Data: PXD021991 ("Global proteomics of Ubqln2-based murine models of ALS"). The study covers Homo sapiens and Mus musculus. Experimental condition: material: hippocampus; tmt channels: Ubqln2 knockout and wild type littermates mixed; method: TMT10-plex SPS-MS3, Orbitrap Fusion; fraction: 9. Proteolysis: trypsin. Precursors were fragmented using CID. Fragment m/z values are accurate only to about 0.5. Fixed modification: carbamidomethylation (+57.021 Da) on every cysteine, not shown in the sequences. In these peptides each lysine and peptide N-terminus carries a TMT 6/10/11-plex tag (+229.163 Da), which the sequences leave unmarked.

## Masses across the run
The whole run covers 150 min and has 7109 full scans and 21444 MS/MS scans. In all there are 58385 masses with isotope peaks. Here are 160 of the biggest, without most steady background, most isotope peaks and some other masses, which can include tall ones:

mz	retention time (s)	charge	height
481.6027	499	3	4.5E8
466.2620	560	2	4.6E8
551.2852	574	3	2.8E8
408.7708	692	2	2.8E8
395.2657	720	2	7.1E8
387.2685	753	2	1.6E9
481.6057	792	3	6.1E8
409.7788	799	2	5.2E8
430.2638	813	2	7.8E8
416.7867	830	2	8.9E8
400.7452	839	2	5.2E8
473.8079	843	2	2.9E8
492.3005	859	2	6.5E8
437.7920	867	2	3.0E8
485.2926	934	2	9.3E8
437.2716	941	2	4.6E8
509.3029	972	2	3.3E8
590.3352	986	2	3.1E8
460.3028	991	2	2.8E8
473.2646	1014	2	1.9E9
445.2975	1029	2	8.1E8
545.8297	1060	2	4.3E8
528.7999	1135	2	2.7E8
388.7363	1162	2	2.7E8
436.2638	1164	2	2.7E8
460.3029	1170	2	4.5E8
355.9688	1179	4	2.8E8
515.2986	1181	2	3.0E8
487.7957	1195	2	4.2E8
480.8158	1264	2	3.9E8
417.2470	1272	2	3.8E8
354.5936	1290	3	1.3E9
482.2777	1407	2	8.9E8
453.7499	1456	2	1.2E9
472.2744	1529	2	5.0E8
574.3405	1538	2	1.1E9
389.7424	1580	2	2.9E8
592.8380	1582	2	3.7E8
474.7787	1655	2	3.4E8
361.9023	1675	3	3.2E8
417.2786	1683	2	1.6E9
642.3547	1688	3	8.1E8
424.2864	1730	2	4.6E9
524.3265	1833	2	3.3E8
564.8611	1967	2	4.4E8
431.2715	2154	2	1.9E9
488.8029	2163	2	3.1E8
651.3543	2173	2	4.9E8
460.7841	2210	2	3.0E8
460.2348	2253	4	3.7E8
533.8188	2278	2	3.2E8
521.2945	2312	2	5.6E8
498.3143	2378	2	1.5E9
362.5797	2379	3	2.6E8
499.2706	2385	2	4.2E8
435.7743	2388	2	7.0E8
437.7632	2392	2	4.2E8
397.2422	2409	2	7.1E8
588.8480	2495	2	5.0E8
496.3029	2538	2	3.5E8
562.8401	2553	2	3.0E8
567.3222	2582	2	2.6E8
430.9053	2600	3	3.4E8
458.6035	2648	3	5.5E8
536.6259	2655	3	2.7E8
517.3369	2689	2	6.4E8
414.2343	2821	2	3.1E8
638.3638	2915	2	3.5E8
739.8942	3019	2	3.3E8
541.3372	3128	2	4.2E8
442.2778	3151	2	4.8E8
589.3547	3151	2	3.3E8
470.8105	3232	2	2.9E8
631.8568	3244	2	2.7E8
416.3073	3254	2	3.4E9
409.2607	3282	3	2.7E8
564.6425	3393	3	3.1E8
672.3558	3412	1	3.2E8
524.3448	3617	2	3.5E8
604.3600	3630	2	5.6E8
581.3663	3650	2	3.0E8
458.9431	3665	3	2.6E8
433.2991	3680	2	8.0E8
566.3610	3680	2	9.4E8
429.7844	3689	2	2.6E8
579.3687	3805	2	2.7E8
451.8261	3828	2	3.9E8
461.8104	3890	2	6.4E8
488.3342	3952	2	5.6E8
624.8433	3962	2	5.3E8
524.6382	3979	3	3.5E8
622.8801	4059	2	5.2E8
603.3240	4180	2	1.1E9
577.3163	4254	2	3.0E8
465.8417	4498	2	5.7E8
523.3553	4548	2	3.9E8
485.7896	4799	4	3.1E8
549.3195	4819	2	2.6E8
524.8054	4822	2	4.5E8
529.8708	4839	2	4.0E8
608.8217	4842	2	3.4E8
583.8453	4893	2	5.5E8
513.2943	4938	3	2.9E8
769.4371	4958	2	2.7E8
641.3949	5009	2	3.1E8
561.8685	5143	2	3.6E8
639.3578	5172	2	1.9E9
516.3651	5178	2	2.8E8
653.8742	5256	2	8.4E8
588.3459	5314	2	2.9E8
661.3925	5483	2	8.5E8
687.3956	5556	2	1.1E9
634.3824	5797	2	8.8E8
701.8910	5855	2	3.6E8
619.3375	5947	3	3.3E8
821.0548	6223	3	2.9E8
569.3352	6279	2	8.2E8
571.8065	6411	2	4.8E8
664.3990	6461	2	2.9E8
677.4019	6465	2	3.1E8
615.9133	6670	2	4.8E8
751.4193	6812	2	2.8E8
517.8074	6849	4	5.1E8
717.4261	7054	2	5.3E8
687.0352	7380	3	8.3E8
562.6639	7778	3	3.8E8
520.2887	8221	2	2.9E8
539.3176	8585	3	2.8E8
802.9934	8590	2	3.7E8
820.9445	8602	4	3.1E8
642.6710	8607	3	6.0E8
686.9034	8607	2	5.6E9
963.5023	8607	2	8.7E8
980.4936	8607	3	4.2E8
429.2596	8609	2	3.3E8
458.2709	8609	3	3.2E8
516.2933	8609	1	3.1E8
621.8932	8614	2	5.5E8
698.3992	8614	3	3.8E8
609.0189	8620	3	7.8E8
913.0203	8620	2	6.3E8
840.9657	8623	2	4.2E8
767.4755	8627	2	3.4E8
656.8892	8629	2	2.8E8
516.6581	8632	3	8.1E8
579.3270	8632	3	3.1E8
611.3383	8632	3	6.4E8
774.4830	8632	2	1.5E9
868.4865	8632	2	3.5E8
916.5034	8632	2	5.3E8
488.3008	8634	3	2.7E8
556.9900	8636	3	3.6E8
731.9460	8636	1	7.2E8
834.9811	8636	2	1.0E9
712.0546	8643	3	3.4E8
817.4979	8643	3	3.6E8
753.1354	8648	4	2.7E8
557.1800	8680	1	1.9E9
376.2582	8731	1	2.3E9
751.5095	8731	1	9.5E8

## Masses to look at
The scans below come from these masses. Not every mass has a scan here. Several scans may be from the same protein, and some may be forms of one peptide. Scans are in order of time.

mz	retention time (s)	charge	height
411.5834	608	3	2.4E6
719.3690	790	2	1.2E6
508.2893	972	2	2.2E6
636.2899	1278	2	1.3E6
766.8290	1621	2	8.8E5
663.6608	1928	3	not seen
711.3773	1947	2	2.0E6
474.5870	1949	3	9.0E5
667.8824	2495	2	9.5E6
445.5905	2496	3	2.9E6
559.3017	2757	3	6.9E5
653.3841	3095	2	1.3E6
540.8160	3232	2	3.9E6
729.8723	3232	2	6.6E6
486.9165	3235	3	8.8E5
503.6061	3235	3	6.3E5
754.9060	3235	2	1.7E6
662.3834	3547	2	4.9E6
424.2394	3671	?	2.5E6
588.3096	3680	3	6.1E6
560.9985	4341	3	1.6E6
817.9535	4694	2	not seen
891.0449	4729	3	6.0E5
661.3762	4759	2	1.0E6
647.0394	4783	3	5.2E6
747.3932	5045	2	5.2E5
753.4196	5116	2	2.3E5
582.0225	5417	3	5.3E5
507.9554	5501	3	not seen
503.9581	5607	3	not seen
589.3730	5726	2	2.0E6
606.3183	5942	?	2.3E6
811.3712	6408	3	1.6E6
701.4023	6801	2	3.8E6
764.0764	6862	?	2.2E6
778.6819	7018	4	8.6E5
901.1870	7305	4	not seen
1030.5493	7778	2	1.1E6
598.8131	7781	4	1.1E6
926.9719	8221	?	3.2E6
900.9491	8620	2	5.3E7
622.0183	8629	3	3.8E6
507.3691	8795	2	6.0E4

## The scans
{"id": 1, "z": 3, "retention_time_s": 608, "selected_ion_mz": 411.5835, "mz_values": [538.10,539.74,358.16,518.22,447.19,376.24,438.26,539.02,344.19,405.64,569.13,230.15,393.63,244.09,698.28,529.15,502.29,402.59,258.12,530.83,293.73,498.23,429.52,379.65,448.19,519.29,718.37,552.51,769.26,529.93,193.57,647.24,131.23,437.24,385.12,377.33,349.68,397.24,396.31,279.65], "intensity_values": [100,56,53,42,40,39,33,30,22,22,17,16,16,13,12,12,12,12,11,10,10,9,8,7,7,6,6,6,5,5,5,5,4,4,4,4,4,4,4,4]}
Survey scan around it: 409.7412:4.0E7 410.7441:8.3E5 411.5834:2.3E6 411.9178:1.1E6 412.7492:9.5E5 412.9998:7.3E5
Rank 1: REAEAAK
Reliability: secure
Lower-ranked matches: none in contention
From: Oxysterol-binding protein 1 (Osbp, Q3B7Z2)
Labelled peaks: 376.24 -> y1; 447.19 -> y2; 518.22 -> y3; 647.24 -> y4; 718.37 -> y5; 193.57 -> b1^2+; 258.12 -> b2^2+; 293.73 -> b3^2+; 393.63 -> b5^2+; 429.52 -> b6^2+; 498.23 -> b2-NH3; 569.13 -> b3-NH3; 698.28 -> b4-NH3; 769.26 -> b5-NH3; 358.16 -> a1 or b4^2+; 405.64 -> parent-H2O^3+; 377.33 -> y1 iso1; 448.19 -> y2 iso1; 519.29 -> y3 iso1

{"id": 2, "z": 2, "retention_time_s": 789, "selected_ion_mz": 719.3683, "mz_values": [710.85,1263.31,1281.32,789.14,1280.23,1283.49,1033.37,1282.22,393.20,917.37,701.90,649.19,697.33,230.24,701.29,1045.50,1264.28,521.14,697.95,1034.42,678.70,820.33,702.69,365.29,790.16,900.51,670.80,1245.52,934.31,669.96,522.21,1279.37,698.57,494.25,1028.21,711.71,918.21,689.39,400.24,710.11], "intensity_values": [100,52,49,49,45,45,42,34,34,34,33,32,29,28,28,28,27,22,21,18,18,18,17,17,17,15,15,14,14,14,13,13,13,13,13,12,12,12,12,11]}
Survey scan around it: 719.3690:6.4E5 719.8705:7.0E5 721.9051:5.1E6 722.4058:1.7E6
Rank 1: YQQGNGGVTER
Reliability: secure
Lower-ranked matches: none in contention
From: Intraflagellar transport protein 57 homolog (Ift57, Q8BXG3)
Labelled peaks: 789.14 -> y8; 917.37 -> y9; 1045.50 -> y10; 393.20 -> b1; 521.14 -> b2; 649.19 -> b3; 820.33 -> b5; 934.31 -> b7; 1033.37 -> b8; 1263.31 -> b10; 689.39 -> b4-NH3; 1245.52 -> b10-H2O; 365.29 -> a1; 710.11 -> parent-H2O^2+; 790.16 -> y8 iso1; 918.21 -> y9 iso1; 1034.42 -> b8 iso1; 1264.28 -> b10 iso1

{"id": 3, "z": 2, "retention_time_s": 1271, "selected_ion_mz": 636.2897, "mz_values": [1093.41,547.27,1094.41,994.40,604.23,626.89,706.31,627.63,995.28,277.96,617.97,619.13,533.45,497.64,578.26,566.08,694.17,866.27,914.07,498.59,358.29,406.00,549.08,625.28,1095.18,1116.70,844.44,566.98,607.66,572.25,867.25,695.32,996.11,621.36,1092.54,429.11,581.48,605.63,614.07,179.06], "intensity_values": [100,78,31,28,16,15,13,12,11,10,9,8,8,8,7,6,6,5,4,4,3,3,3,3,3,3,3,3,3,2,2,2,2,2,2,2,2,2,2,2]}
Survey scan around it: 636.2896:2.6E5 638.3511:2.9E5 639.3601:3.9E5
Rank 1: QGYQCQVC
Reliability: secure
Lower-ranked matches: none in contention
From: Protein kinase C epsilon type (Prkce, P16054) (or a close relative)
Labelled peaks: 277.96 -> y2; 406.00 -> y3; 566.08 -> y4; 694.17 -> y5; 358.29 -> b1; 578.26 -> b3; 706.31 -> b4; 866.27 -> b5; 994.40 -> b6; 1093.41 -> b7; 549.08 -> y4-NH3; 626.89 -> parent-H2O^2+; 566.98 -> y4 iso1; 695.32 -> y5 iso1; 867.25 -> b5 iso1; 995.28 -> b6 iso1; 1094.41 -> b7 iso1

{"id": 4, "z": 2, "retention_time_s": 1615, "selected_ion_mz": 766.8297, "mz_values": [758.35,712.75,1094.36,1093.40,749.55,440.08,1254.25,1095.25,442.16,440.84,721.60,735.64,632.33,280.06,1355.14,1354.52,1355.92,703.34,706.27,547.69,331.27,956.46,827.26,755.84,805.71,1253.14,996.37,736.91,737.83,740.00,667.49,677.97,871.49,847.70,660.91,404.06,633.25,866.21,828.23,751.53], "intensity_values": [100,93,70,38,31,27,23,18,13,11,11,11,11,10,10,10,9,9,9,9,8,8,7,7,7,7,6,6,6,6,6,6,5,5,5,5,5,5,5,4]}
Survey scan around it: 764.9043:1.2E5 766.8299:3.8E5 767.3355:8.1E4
Relative to scan 3, this peptide measures about 261.08 Da heavier. Shared peaks include that scan's b4, b5 and b7. Moved by the same mass: scan 3's y4 to 827.26 (y6 here).
Rank 1: QGYQCQVCTC
Reliability: secure
Lower-ranked matches: none in contention
From: Protein kinase C epsilon type (Prkce, P16054) (or a close relative)
Labelled peaks: 280.06 -> y2; 440.08 -> y3; 827.26 -> y6; 706.27 -> b4; 866.21 -> b5; 1093.40 -> b7; 1354.52 -> b9; 828.23 -> y6 iso1

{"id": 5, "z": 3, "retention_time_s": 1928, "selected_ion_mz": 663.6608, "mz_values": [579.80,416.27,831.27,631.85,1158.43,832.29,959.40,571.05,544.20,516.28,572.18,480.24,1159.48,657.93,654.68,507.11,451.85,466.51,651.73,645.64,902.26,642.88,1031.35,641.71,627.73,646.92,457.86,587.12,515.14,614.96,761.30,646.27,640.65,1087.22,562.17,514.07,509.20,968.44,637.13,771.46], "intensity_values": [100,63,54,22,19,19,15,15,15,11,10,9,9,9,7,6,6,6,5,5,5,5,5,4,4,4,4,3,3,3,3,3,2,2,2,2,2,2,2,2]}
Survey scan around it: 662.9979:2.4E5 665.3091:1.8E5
Rank 1: TQLSEGNQAPPTGCSGR
Reliability: probable
Lower-ranked matches: none in contention
From: Kinesin-like protein KIFC2 (Kifc2, O08672)
Labelled peaks: 637.13 -> y6; 831.27 -> y8; 416.27 -> y8^2+; 902.26 -> y9; 959.40 -> b7; 480.24 -> b7^2+; 1158.43 -> b9; 579.80 -> b9^2+; 544.20 -> a3 or b8^2+; 657.93 -> parent-H2O^3+; 832.29 -> y8 iso1; 1159.48 -> b9 iso1

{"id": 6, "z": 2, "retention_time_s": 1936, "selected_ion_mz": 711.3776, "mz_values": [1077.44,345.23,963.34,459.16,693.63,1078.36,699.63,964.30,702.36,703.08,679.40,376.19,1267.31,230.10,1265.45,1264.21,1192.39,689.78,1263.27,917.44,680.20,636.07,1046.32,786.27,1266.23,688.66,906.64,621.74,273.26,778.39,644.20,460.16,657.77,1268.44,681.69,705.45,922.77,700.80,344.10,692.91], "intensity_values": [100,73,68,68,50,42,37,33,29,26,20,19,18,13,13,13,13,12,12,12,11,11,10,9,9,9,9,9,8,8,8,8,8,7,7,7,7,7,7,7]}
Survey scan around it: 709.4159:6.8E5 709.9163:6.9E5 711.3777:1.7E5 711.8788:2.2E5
Rank 1: NN(+0.98)GGAAAMEK
Reliability: probable
Lower-ranked matches: none in contention
From: Phosphoserine aminotransferase (Psat1, Q99K85)
Labelled peaks: 376.19 -> y1; 778.39 -> y5; 963.34 -> y8; 344.10 -> b1; 459.16 -> b2; 644.20 -> b5; 786.27 -> b7; 917.44 -> b8; 1046.32 -> b9; 702.36 -> parent-H2O^2+; 703.08 -> parent-NH3^2+; 460.16 -> b2 iso1; 964.30 -> y8 iso1

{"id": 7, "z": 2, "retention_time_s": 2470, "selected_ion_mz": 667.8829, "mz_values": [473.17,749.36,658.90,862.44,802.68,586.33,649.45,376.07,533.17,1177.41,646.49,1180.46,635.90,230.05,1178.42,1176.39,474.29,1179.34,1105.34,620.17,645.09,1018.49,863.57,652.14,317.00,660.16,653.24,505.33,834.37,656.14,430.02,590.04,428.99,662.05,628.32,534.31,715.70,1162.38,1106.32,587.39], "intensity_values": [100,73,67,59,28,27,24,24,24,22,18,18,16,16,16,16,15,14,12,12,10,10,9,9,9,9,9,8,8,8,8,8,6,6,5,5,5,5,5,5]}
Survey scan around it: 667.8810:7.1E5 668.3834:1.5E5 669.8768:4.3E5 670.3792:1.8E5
Rank 1: SSESELPK
Reliability: secure
Lower-ranked matches: none in contention
From: Centrosomal protein of 170 kDa (Cep170, Q6A065)
Labelled peaks: 473.17 -> y2; 586.33 -> y3; 1018.49 -> y7; 317.00 -> b1; 533.17 -> b3; 620.17 -> b4; 749.36 -> b5; 862.44 -> b6; 505.33 -> a3; 834.37 -> a6; 376.07 -> y1 or a2; 658.90 -> parent-H2O^2+; 474.29 -> y2 iso1; 534.31 -> b3 iso1; 587.39 -> y3 iso1; 863.57 -> b6 iso1

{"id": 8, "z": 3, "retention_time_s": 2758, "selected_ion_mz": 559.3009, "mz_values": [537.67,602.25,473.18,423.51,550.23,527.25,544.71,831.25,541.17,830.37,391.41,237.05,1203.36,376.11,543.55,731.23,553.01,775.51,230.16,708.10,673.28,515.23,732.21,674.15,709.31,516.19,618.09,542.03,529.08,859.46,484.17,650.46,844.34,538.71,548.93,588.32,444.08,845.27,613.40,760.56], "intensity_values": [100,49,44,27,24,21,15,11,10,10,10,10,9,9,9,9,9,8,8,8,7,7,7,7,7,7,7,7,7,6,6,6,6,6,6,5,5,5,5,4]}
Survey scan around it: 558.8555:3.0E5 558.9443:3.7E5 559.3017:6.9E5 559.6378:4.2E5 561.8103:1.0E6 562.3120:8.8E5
Rank 1: VSVSEQDGGDPK
Reliability: secure
Lower-ranked matches: none in contention
From: SUN domain-containing ossification factor (Suco, Q8C341)
Labelled peaks: 376.11 -> y1; 473.18 -> y2; 237.05 -> y2^2+; 588.32 -> y3; 537.67 -> y8^2+; 515.23 -> b3; 731.23 -> b5; 859.46 -> b6; 544.71 -> b9^2+; 1203.36 -> b10; 602.25 -> b4 or b10^2+

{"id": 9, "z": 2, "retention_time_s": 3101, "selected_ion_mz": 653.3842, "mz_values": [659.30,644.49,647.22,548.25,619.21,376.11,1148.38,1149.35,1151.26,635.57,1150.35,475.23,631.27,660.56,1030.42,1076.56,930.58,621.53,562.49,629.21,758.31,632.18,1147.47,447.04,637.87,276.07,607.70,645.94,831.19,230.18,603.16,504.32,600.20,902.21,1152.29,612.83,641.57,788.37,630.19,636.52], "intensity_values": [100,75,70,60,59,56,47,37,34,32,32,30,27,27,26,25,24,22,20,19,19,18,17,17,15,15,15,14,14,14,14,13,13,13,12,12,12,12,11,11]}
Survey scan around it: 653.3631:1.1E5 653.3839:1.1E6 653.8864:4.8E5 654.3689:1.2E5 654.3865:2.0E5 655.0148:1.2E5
Rank 1: GCTVPSVK
Reliability: secure
Lower-ranked matches: none in contention
From: Ubiquitin carboxyl-terminal hydrolase 45 (Usp45, Q8K387)
Labelled peaks: 376.11 -> y1; 475.23 -> y2; 562.49 -> y3; 659.30 -> y4; 758.31 -> y5; 447.04 -> b2; 548.25 -> b3; 647.22 -> b4; 831.19 -> b6; 930.58 -> b7; 629.21 -> b4-H2O; 644.49 -> parent-H2O^2+

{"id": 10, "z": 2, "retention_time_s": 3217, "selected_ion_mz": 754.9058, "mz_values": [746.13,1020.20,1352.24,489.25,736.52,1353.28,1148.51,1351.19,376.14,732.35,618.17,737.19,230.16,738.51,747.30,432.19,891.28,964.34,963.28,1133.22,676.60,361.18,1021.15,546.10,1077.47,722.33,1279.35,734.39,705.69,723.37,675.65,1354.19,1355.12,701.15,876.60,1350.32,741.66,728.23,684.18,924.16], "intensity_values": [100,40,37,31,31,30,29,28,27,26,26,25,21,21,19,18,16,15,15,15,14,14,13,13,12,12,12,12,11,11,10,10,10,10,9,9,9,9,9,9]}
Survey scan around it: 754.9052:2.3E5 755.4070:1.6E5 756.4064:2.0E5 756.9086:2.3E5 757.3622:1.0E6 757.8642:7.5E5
Rank 1: MANSEEELK
Reliability: secure
Lower-ranked matches: none in contention
From: Carbohydrate sulfotransferase 1 (Chst1, Q9EQC0)
Labelled peaks: 376.14 -> y1; 489.25 -> y2; 618.17 -> y3; 876.60 -> y5; 963.28 -> y6; 1077.47 -> y7; 1148.51 -> y8; 361.18 -> b1; 432.19 -> b2; 546.10 -> b3; 891.28 -> b6; 1020.20 -> b7; 1133.22 -> b8; 746.13 -> parent-H2O^2+; 1021.15 -> b7 iso1

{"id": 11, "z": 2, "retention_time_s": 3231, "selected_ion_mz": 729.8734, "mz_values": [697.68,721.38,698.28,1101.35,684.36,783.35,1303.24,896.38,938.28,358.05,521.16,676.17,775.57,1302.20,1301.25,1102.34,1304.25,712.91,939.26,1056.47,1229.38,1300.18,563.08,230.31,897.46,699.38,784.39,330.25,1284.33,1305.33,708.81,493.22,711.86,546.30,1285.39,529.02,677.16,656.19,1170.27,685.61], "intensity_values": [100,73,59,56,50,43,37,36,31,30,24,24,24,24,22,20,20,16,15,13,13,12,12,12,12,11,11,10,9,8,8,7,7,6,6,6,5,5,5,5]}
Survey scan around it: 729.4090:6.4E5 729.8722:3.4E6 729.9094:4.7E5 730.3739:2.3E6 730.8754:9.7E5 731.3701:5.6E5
Rank 1: QYYVLCNNR
Reliability: secure
Lower-ranked matches: none in contention
From: ATP-dependent RNA helicase DDX19A (Ddx19a, Q61655)
Labelled peaks: 563.08 -> y4; 676.17 -> y5; 938.28 -> y7; 1101.35 -> y8; 358.05 -> b1; 521.16 -> b2; 684.36 -> b3; 783.35 -> b4; 896.38 -> b5; 1056.47 -> b6; 1170.27 -> b7; 493.22 -> a2; 656.19 -> a3; 677.16 -> y5 iso1; 784.39 -> b4 iso1; 897.46 -> b5 iso1; 939.26 -> y7 iso1; 1102.34 -> y8 iso1

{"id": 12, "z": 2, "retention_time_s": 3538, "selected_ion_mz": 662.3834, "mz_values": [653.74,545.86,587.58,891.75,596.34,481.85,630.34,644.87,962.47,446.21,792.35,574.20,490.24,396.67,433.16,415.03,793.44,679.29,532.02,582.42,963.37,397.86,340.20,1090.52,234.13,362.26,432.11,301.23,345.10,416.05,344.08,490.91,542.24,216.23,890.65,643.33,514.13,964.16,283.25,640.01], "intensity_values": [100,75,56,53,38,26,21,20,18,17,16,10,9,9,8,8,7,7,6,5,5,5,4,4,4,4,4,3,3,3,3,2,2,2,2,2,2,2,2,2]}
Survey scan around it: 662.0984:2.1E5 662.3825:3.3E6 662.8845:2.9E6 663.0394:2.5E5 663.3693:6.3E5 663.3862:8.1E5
Rank 1: LQAHLVAQTN
Reliability: secure
Lower-ranked matches: none in contention
From: Myc box-dependent-interacting protein 1 (Bin1, O08539)
Labelled peaks: 234.13 -> y2; 362.26 -> y3; 433.16 -> y4; 532.02 -> y5; 542.24 -> b3; 679.29 -> b4; 792.35 -> b5; 396.67 -> b5^2+; 446.21 -> b6^2+; 962.47 -> b7; 481.85 -> b7^2+; 1090.52 -> b8; 545.86 -> b8^2+; 596.34 -> b9^2+; 344.08 -> y3-H2O; 345.10 -> y3-NH3; 415.03 -> y4-H2O; 653.74 -> parent-H2O^2+; 793.44 -> b5 iso1

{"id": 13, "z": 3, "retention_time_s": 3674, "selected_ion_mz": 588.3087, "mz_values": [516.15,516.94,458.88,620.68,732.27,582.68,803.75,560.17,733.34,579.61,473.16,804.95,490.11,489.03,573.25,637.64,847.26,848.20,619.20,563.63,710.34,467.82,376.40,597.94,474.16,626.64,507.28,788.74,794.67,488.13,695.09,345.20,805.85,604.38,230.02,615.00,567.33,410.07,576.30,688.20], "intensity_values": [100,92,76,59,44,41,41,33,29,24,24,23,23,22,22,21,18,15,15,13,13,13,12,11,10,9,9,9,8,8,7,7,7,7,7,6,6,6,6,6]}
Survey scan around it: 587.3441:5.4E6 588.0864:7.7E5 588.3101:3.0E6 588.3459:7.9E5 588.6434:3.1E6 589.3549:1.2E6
Rank 1: DRNWDDIENK
Reliability: secure
Lower-ranked matches: none in contention
From: Centrosomal protein of 170 kDa (Cep170, Q6A065)
Labelled peaks: 490.11 -> y2; 619.20 -> y3; 732.27 -> y4; 847.26 -> y5; 710.34 -> y9^2+; 345.20 -> b1; 615.00 -> b3; 458.88 -> b5^2+; 516.15 -> b6^2+; 573.25 -> b7^2+; 637.64 -> b8^2+; 507.28 -> b6-H2O^2+; 563.63 -> b7-H2O^2+

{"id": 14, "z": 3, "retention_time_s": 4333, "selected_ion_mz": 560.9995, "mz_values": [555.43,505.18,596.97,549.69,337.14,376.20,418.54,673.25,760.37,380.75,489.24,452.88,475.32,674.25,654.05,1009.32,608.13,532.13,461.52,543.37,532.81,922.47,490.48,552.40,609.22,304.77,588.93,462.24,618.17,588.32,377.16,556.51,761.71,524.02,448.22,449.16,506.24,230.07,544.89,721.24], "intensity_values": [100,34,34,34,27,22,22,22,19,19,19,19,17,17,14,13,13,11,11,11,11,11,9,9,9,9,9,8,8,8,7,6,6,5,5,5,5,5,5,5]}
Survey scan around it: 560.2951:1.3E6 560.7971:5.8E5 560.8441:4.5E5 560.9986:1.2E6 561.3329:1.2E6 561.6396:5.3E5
Rank 1: QLHLNNNELK
Reliability: secure
Lower-ranked matches: none in contention
From: SLIT and NTRK-like protein 4 (Slitrk4, Q810B8)
Labelled peaks: 376.20 -> y1; 489.24 -> y2; 618.17 -> y3; 608.13 -> b3; 304.77 -> b3^2+; 721.24 -> b4; 418.54 -> b5^2+; 475.32 -> b6^2+; 532.13 -> b7^2+; 596.97 -> b8^2+; 377.16 -> y1 iso1

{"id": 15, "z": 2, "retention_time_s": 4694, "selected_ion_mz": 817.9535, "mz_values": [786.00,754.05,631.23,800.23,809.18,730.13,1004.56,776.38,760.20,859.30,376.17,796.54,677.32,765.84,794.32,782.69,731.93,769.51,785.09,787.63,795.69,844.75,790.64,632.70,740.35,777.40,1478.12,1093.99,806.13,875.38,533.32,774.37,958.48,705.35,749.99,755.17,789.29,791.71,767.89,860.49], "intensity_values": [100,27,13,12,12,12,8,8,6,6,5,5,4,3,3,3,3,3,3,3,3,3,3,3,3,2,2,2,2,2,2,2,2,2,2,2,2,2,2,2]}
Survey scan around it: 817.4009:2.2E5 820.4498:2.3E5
Rank 1: DNGDEVVSTLK
Reliability: secure
Lower-ranked matches: none in contention
From: Cell adhesion molecule DSCAML1 (Dscaml1, Q4VA61)
Labelled peaks: 376.17 -> y1; 677.32 -> y4; 776.38 -> y5; 875.38 -> y6; 1004.56 -> y7; 631.23 -> b4; 760.20 -> b5; 859.30 -> b6; 958.48 -> b7; 809.18 -> parent-H2O^2+; 777.40 -> y5 iso1; 860.49 -> b6 iso1

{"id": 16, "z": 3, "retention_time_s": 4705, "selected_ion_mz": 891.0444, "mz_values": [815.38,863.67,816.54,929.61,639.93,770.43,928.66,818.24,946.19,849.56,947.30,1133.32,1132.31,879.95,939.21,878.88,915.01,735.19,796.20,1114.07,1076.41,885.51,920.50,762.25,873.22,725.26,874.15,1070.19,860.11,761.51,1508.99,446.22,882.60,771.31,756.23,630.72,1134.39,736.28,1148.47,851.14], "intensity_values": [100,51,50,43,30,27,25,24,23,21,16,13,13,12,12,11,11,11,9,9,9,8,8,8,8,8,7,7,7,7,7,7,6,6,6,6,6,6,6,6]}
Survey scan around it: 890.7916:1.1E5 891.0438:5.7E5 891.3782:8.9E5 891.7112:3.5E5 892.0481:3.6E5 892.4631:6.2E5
Rank 1: ECSEFGHSDTCWMPGQSSPSR
Reliability: secure
Lower-ranked matches: none in contention
From: Protocadherin 1 (Pcdh1, F7BJK1)
Labelled peaks: 446.22 -> y4; 815.38 -> y8; 946.19 -> y9; 1132.31 -> y10; 735.19 -> b4; 939.21 -> b6; 1076.41 -> b7; 639.93 -> b9^2+; 770.43 -> b11^2+; 863.67 -> b12^2+; 928.66 -> b13^2+; 1070.19 -> b16^2+; 736.28 -> b4 iso1; 816.54 -> y8 iso1; 947.30 -> y9 iso1

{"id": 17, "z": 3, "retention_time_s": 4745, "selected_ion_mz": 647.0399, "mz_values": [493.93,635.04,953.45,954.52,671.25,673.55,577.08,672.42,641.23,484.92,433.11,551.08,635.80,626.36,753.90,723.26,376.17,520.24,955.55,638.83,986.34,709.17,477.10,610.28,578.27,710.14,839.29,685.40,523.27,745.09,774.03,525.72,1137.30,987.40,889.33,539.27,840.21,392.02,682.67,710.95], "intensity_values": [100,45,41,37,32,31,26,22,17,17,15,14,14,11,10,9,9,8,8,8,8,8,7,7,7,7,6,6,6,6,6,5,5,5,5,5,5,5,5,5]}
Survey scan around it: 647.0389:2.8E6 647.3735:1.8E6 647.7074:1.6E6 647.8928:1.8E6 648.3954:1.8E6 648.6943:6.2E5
Rank 1: GATVLPANPPGSAGSGK
Reliability: secure
Lower-ranked matches: none in contention
From: Oxysterol-binding protein 1 (Osbp, Q3B7Z2)
Labelled peaks: 376.17 -> y1; 433.11 -> y2; 520.24 -> y3; 889.33 -> y8; 986.34 -> y9; 493.93 -> y9^2+; 551.08 -> y10^2+; 635.04 -> y12^2+; 671.25 -> b5; 839.29 -> b7; 953.45 -> b8; 477.10 -> b8^2+; 525.72 -> b9^2+; 753.90 -> b15^2+; 577.08 -> y4 or y11-H2O^2+; 641.23 -> parent-H2O^3+; 987.40 -> y9 iso1

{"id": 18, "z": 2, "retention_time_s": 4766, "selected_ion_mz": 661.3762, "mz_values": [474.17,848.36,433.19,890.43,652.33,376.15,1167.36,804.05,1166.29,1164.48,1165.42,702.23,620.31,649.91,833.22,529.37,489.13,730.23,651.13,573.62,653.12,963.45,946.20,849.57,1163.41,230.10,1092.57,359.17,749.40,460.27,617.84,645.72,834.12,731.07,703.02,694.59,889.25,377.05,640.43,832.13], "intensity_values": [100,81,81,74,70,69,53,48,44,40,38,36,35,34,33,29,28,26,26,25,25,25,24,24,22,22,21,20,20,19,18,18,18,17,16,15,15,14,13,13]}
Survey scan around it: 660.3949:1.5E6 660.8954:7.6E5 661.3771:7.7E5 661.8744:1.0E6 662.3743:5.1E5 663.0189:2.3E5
Rank 1: EDVEMLK
Reliability: secure
Lower-ranked matches: none in contention
From: Replication termination factor 2 (Rtf2, Q99K95)
Labelled peaks: 376.15 -> y1; 489.13 -> y2; 620.31 -> y3; 749.40 -> y4; 848.36 -> y5; 963.45 -> y6; 474.17 -> b2; 702.23 -> b4; 833.22 -> b5; 359.17 -> b1 or y1-NH3; 652.33 -> parent-H2O^2+; 377.05 -> y1 iso1; 834.12 -> b5 iso1

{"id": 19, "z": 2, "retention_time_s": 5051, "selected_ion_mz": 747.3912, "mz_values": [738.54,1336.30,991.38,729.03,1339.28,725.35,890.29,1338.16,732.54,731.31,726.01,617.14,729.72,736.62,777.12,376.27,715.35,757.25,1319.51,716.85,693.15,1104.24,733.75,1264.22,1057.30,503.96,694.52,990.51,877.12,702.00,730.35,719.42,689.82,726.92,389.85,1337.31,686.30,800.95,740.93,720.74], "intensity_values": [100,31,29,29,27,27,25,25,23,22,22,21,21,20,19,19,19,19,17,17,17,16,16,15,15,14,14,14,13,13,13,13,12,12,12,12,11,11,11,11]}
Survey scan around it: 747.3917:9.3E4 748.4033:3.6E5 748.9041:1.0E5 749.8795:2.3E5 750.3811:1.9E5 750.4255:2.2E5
Rank 1: CNLCLTTNLR
Reliability: secure
Lower-ranked matches: none in contention
From: RING finger and CHY zinc finger domain-containing protein 1 (Rchy1, Q9CR50)
Labelled peaks: 990.51 -> y8; 503.96 -> b2; 617.14 -> b3; 777.12 -> b4; 890.29 -> b5; 991.38 -> b6; 1319.51 -> b9; 738.54 -> parent-H2O^2+

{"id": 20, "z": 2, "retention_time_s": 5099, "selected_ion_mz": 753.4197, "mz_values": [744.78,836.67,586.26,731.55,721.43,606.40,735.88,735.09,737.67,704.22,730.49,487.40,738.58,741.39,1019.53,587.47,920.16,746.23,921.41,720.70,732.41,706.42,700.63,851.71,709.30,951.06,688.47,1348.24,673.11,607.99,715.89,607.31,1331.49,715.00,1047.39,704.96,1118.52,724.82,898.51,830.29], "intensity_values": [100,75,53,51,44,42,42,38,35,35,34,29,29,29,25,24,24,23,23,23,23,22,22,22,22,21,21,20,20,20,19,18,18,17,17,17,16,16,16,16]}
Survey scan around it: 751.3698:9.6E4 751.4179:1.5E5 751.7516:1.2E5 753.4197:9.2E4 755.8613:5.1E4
Rank 1: ASVVSCQGLSLR
Reliability: probable
Lower-ranked matches: none in contention
From: Serine/threonine-protein kinase ULK1 (Ulk1, O70405)
Labelled peaks: 1019.53 -> y9; 1118.52 -> y10; 487.40 -> b3; 586.26 -> b4; 1331.49 -> b11; 673.11 -> y6 or b5; 744.78 -> parent-H2O^2+

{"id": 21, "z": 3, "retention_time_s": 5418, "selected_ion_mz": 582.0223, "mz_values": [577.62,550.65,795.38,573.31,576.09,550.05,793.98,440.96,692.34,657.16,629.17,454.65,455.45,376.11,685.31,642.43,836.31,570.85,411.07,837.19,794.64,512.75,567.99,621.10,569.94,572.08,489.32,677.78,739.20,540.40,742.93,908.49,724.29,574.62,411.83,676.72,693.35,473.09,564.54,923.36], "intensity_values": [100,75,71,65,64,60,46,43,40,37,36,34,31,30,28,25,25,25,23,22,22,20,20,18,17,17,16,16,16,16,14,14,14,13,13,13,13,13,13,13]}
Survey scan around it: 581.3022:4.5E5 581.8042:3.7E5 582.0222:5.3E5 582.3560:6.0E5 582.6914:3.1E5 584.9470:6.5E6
Rank 1: KFSSPPPLAVSR
Reliability: secure
Lower-ranked matches: none in contention
From: Ras-specific guanine nucleotide-releasing factor 2 (Rasgrf2, P70392)
Labelled peaks: 642.43 -> y6; 836.31 -> y8; 923.36 -> y9; 908.49 -> b4; 657.16 -> b8^2+; 692.34 -> b9^2+; 576.09 -> parent-H2O^3+

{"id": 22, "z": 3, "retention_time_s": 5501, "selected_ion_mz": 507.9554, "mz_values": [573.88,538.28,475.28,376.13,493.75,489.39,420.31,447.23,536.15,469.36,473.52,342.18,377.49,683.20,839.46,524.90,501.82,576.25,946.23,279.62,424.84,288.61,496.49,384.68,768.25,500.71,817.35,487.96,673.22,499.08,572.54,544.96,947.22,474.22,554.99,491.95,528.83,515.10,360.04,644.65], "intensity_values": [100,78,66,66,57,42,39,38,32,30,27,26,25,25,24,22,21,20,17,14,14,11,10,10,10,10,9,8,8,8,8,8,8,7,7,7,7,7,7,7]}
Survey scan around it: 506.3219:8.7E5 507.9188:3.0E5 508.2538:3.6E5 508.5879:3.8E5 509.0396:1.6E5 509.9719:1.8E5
Rank 1: QPEAIAFCK
Reliability: secure
Lower-ranked matches: none in contention
From: E3 ubiquitin-protein ligase listerin (Ltn1, Q6A009)
Labelled peaks: 376.13 -> y1; 536.15 -> y2; 683.20 -> y3; 342.18 -> y3^2+; 377.49 -> y4^2+; 768.25 -> b5; 384.68 -> b5^2+; 839.46 -> b6; 420.31 -> b6^2+; 493.75 -> b7^2+; 573.88 -> b8^2+; 501.82 -> parent-H2O^3+

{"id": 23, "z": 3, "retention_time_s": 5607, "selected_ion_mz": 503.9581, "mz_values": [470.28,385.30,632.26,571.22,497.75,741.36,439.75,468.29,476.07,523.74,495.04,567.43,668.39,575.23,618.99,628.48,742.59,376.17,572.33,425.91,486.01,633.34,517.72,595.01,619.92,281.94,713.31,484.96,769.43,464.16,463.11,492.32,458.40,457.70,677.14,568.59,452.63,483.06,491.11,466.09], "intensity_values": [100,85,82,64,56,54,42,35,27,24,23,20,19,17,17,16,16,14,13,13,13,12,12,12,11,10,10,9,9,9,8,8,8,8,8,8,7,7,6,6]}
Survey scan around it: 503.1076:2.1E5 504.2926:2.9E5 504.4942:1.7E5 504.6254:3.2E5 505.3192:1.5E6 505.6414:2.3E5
Rank 1: LLDGIHGVTAER
Reliability: secure
Lower-ranked matches: none in contention
From: Serine/threonine-protein kinase ULK1 (Ulk1, O70405)
Labelled peaks: 476.07 -> y4; 575.23 -> y5; 632.26 -> y6; 769.43 -> y7; 385.30 -> y7^2+; 470.28 -> y9^2+; 571.22 -> b3; 741.36 -> b5; 439.75 -> b6^2+; 468.29 -> b7^2+; 517.72 -> b8^2+; 668.39 -> b11^2+; 595.01 -> b10-H2O^2+; 572.33 -> b3 iso1; 633.34 -> y6 iso1

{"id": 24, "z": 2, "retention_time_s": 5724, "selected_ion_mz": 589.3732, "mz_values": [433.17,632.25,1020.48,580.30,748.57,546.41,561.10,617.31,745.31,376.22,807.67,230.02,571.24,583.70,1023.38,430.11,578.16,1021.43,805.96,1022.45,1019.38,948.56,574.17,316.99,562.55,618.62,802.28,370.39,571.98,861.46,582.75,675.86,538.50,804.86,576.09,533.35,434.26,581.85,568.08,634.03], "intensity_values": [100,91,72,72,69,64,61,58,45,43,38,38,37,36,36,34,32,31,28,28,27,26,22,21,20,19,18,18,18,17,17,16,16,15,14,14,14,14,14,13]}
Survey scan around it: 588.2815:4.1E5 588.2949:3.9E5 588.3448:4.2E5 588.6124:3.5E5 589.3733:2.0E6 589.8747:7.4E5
Rank 1: SLMAIGK
Reliability: secure
Lower-ranked matches: none in contention
From: Phosphatidylinositol 4-kinase beta (Pi4kb, Q8BKC8)
Labelled peaks: 376.22 -> y1; 433.17 -> y2; 546.41 -> y3; 617.31 -> y4; 748.57 -> y5; 861.46 -> y6; 316.99 -> b1; 430.11 -> b2; 561.10 -> b3; 632.25 -> b4; 745.31 -> b5; 802.28 -> b6; 533.35 -> a3; 580.30 -> parent-H2O^2+; 434.26 -> y2 iso1

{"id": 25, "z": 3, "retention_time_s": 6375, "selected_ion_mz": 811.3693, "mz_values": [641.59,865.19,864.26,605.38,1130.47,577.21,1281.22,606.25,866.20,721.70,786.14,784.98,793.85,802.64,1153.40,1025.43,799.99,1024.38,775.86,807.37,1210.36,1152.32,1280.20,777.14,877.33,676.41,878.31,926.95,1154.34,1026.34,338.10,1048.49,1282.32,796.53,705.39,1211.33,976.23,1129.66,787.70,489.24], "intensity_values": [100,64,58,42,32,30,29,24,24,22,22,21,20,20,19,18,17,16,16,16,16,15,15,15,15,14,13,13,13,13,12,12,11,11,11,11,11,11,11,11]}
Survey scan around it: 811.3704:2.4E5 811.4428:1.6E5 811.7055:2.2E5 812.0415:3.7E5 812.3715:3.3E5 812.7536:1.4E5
Rank 1: VCSGPFFGGAACQGPQDEYR
Reliability: probable
Lower-ranked matches: none in contention
From: Adhesion G protein-coupled receptor B1 (Adgrb1, Q3UHD1)
Labelled peaks: 338.10 -> y2; 807.37 -> y6; 864.26 -> y7; 1152.32 -> y9; 676.41 -> y12^2+; 489.24 -> b2; 877.33 -> b6; 1024.38 -> b7; 605.38 -> b10^2+; 784.98 -> b13^2+; 1129.66 -> b19^2+; 775.86 -> b13-H2O^2+

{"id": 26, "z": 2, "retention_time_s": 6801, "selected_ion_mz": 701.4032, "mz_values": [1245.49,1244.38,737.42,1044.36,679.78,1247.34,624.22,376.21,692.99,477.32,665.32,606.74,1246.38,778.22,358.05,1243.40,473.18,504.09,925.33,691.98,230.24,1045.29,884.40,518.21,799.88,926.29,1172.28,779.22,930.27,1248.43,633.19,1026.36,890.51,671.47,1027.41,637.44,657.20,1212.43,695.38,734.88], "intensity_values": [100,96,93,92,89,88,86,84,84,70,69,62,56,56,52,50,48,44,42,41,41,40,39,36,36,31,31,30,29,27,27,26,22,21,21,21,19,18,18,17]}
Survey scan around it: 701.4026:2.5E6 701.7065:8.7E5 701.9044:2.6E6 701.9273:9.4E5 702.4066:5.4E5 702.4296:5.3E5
Rank 1: QCFLFTK
Reliability: secure
Lower-ranked matches: none in contention
From: Ras-specific guanine nucleotide-releasing factor 2 (Rasgrf2, P70392)
Labelled peaks: 376.21 -> y1; 477.32 -> y2; 624.22 -> y3; 737.42 -> y4; 884.40 -> y5; 1044.36 -> y6; 358.05 -> b1; 518.21 -> b2; 665.32 -> b3; 778.22 -> b4; 925.33 -> b5; 1026.36 -> b6; 637.44 -> a3; 691.98 -> parent-H2O^2+; 779.22 -> b4 iso1; 926.29 -> b5 iso1; 1027.41 -> b6 iso1; 1045.29 -> y6 iso1

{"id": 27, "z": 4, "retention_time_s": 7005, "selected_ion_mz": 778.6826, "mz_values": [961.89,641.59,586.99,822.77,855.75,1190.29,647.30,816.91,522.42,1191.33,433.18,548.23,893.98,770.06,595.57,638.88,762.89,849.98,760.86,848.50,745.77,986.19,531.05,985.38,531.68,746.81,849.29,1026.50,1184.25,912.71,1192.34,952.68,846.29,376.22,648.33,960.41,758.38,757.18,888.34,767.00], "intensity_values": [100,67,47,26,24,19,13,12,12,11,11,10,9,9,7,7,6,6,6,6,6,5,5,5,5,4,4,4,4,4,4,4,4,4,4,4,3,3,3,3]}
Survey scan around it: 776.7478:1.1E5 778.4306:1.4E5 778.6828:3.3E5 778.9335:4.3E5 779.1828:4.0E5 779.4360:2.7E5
Rank 1: TEVSEANTEPEPVKPEGLVVN(+0.98)GK
Reliability: secure
Lower-ranked matches: none in contention
From: Beta-adducin (Add2, Q9QYB8)
Labelled peaks: 376.22 -> y1; 433.18 -> y2; 548.23 -> y3; 647.30 -> y4; 848.50 -> y12^2+; 961.89 -> y14^2+; 641.59 -> y14^3+; 822.77 -> y19^3+; 846.29 -> b6; 960.41 -> b7; 1190.29 -> b9; 985.38 -> b14^2+; 816.91 -> y19-H2O^3+; 648.33 -> y4 iso1; 1191.33 -> b9 iso1

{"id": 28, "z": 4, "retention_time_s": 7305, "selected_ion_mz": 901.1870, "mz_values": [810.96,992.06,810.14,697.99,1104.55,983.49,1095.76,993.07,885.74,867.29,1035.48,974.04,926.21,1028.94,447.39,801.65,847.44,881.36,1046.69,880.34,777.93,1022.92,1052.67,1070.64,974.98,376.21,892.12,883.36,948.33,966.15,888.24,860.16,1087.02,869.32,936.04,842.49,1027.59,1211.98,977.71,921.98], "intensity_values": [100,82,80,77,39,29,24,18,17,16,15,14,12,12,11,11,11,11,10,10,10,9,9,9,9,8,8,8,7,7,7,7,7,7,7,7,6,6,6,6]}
Rank 1: QNSSSSSQGSSSNSGGGSGIPQPPPGMSFYAAK
Reliability: probable
Lower-ranked matches: none in contention
From: Proteasome adapter and scaffold protein ECM29 (Ecpas, Q6PDI5)
Labelled peaks: 376.21 -> y1; 447.39 -> y2; 1046.69 -> y7; 697.99 -> y11^2+; 867.29 -> y14^2+; 1211.98 -> y23^2+; 1035.48 -> b8; 777.93 -> b14^2+; 992.06 -> b20^2+; 1104.55 -> b22^2+; 1095.76 -> b22-H2O^2+

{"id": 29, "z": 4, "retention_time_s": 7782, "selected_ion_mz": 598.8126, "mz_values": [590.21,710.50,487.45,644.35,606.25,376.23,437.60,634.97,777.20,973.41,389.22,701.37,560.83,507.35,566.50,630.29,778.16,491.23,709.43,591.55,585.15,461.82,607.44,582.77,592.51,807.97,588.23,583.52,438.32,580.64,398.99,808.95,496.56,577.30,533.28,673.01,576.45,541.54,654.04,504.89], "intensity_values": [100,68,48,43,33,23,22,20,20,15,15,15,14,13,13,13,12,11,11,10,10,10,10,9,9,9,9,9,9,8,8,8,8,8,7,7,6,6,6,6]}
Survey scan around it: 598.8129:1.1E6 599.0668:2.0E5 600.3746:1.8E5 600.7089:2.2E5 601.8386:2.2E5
Rank 1: DVADFPVPTQDVTTADDK
Reliability: probable
Lower-ranked matches: none in contention
From: RalBP1-associated Eps domain-containing protein 2 (Reps2, Q80XA6)
Labelled peaks: 376.23 -> y1; 491.23 -> y2; 606.25 -> y3; 710.50 -> y11^2+; 630.29 -> b4; 777.20 -> b5; 973.41 -> b7; 807.97 -> b13^2+; 588.23 -> y3-H2O; 577.30 -> b9-H2O^2+; 607.44 -> y3 iso1; 778.16 -> b5 iso1

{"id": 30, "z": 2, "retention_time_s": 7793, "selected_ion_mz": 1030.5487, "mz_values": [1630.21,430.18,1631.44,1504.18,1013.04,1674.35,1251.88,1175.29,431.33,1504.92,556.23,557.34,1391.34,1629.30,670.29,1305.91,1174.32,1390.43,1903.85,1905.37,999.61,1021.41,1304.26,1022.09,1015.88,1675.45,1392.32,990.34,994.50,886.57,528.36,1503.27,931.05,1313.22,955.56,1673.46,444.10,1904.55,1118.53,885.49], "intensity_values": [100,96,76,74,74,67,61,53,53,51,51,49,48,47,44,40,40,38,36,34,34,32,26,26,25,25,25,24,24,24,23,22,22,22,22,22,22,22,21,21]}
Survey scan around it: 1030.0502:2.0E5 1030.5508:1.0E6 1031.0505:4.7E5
Rank 1: unassigned

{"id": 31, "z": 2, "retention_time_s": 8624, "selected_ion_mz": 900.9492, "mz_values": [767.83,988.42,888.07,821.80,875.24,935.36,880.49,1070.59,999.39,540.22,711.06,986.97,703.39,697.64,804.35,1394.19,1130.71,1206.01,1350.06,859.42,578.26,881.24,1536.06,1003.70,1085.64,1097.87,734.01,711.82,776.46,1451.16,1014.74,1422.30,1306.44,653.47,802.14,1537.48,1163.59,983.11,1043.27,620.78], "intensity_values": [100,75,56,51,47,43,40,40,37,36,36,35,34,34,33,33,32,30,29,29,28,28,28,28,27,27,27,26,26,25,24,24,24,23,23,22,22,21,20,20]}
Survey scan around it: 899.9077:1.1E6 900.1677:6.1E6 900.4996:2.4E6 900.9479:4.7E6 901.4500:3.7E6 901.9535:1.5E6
Rank 1: not identified

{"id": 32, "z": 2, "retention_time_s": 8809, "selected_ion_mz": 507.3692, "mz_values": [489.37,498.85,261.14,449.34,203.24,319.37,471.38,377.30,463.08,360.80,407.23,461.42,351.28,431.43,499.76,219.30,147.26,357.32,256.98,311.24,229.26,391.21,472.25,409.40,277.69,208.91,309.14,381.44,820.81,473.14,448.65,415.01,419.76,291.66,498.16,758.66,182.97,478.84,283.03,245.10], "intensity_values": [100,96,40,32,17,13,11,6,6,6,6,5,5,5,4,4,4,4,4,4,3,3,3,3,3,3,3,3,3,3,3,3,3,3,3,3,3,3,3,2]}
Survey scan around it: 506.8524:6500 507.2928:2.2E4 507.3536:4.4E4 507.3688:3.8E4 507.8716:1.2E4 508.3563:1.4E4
Rank 1: none found

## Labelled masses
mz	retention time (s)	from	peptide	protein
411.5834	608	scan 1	REAEAAK	Osbp
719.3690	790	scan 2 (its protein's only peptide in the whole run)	YQQGNGGVTER	Ift57 (rests on one peptide)
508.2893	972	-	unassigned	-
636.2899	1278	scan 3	QGYQCQVC	Prkce (or a close relative)
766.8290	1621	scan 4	QGYQCQVCTC	Prkce (or a close relative)
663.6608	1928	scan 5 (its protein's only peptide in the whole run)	TQLSEGNQAPPTGCSGR	Kifc2 (rests on one peptide)
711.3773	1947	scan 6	NN(+0.98)GGAAAMEK	Psat1
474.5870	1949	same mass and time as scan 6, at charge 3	NN(+0.98)GGAAAMEK	Psat1
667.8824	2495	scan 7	SSESELPK	Cep170
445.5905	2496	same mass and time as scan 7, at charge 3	SSESELPK	Cep170
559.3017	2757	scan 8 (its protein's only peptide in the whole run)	VSVSEQDGGDPK	Suco (rests on one peptide)
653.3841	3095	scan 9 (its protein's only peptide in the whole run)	GCTVPSVK	Usp45 (rests on one peptide)
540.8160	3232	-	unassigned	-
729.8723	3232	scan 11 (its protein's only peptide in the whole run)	QYYVLCNNR	Ddx19a (rests on one peptide)
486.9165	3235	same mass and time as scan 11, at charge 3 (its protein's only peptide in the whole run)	QYYVLCNNR	Ddx19a (rests on one peptide)
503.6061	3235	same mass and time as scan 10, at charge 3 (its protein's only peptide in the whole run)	MANSEEELK	Chst1 (rests on one peptide)
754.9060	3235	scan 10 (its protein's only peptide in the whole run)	MANSEEELK	Chst1 (rests on one peptide)
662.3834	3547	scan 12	LQAHLVAQTN	Bin1
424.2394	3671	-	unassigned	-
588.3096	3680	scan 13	DRNWDDIENK	Cep170
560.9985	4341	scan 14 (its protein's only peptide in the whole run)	QLHLNNNELK	Slitrk4 (rests on one peptide)
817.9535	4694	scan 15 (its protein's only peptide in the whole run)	DNGDEVVSTLK	Dscaml1 (rests on one peptide)
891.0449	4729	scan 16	ECSEFGHSDTCWMPGQSSPSR	Pcdh1
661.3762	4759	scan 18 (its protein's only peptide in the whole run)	EDVEMLK	Rtf2 (rests on one peptide)
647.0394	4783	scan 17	GATVLPANPPGSAGSGK	Osbp
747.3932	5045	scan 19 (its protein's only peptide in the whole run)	CNLCLTTNLR	Rchy1 (rests on one peptide)
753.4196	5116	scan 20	ASVVSCQGLSLR	Ulk1
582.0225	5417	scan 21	KFSSPPPLAVSR	Rasgrf2
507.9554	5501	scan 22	QPEAIAFCK	Ltn1
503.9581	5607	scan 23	LLDGIHGVTAER	Ulk1
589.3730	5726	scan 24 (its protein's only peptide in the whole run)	SLMAIGK	Pi4kb (rests on one peptide)
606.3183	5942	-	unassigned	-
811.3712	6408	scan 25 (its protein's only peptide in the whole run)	VCSGPFFGGAACQGPQDEYR	Adgrb1 (rests on one peptide)
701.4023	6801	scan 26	QCFLFTK	Rasgrf2
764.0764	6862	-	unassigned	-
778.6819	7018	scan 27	TEVSEANTEPEPVKPEGLVVN(+0.98)GK	Add2
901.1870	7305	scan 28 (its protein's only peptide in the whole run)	QNSSSSSQGSSSNSGGGSGIPQPPPGMSFYAAK	Ecpas (rests on one peptide)
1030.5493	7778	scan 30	unassigned	-
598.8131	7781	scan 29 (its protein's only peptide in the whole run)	DVADFPVPTQDVTTADDK	Reps2 (rests on one peptide)
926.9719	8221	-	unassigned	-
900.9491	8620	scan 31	unassigned	-
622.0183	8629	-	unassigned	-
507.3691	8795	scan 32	unassigned	-

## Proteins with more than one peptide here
- Scans 1 and 17: 2 peptides of Oxysterol-binding protein 1 (Osbp, Q3B7Z2). These scans cover residues 322-338 and 748-754 of its 805 residues.
- Scans 3 and 4: 2 peptides of Protein kinase C epsilon type (Prkce, P16054). These scans cover residues 197-206 of its 737 residues. Each could also come from a close relative.
- Scans 7 and 13: 2 peptides of Centrosomal protein of 170 kDa (Cep170, Q6A065). These scans cover residues 125-132 and 1447-1456 of its 1588 residues.
- Scans 20 and 23: 2 peptides of Serine/threonine-protein kinase ULK1 (Ulk1, O70405). These scans cover residues 946-957 and 968-979 of its 1051 residues.
- Scans 21 and 26: 2 peptides of Ras-specific guanine nucleotide-releasing factor 2 (Rasgrf2, P70392). These scans cover residues 494-500 and 723-734 of its 1189 residues.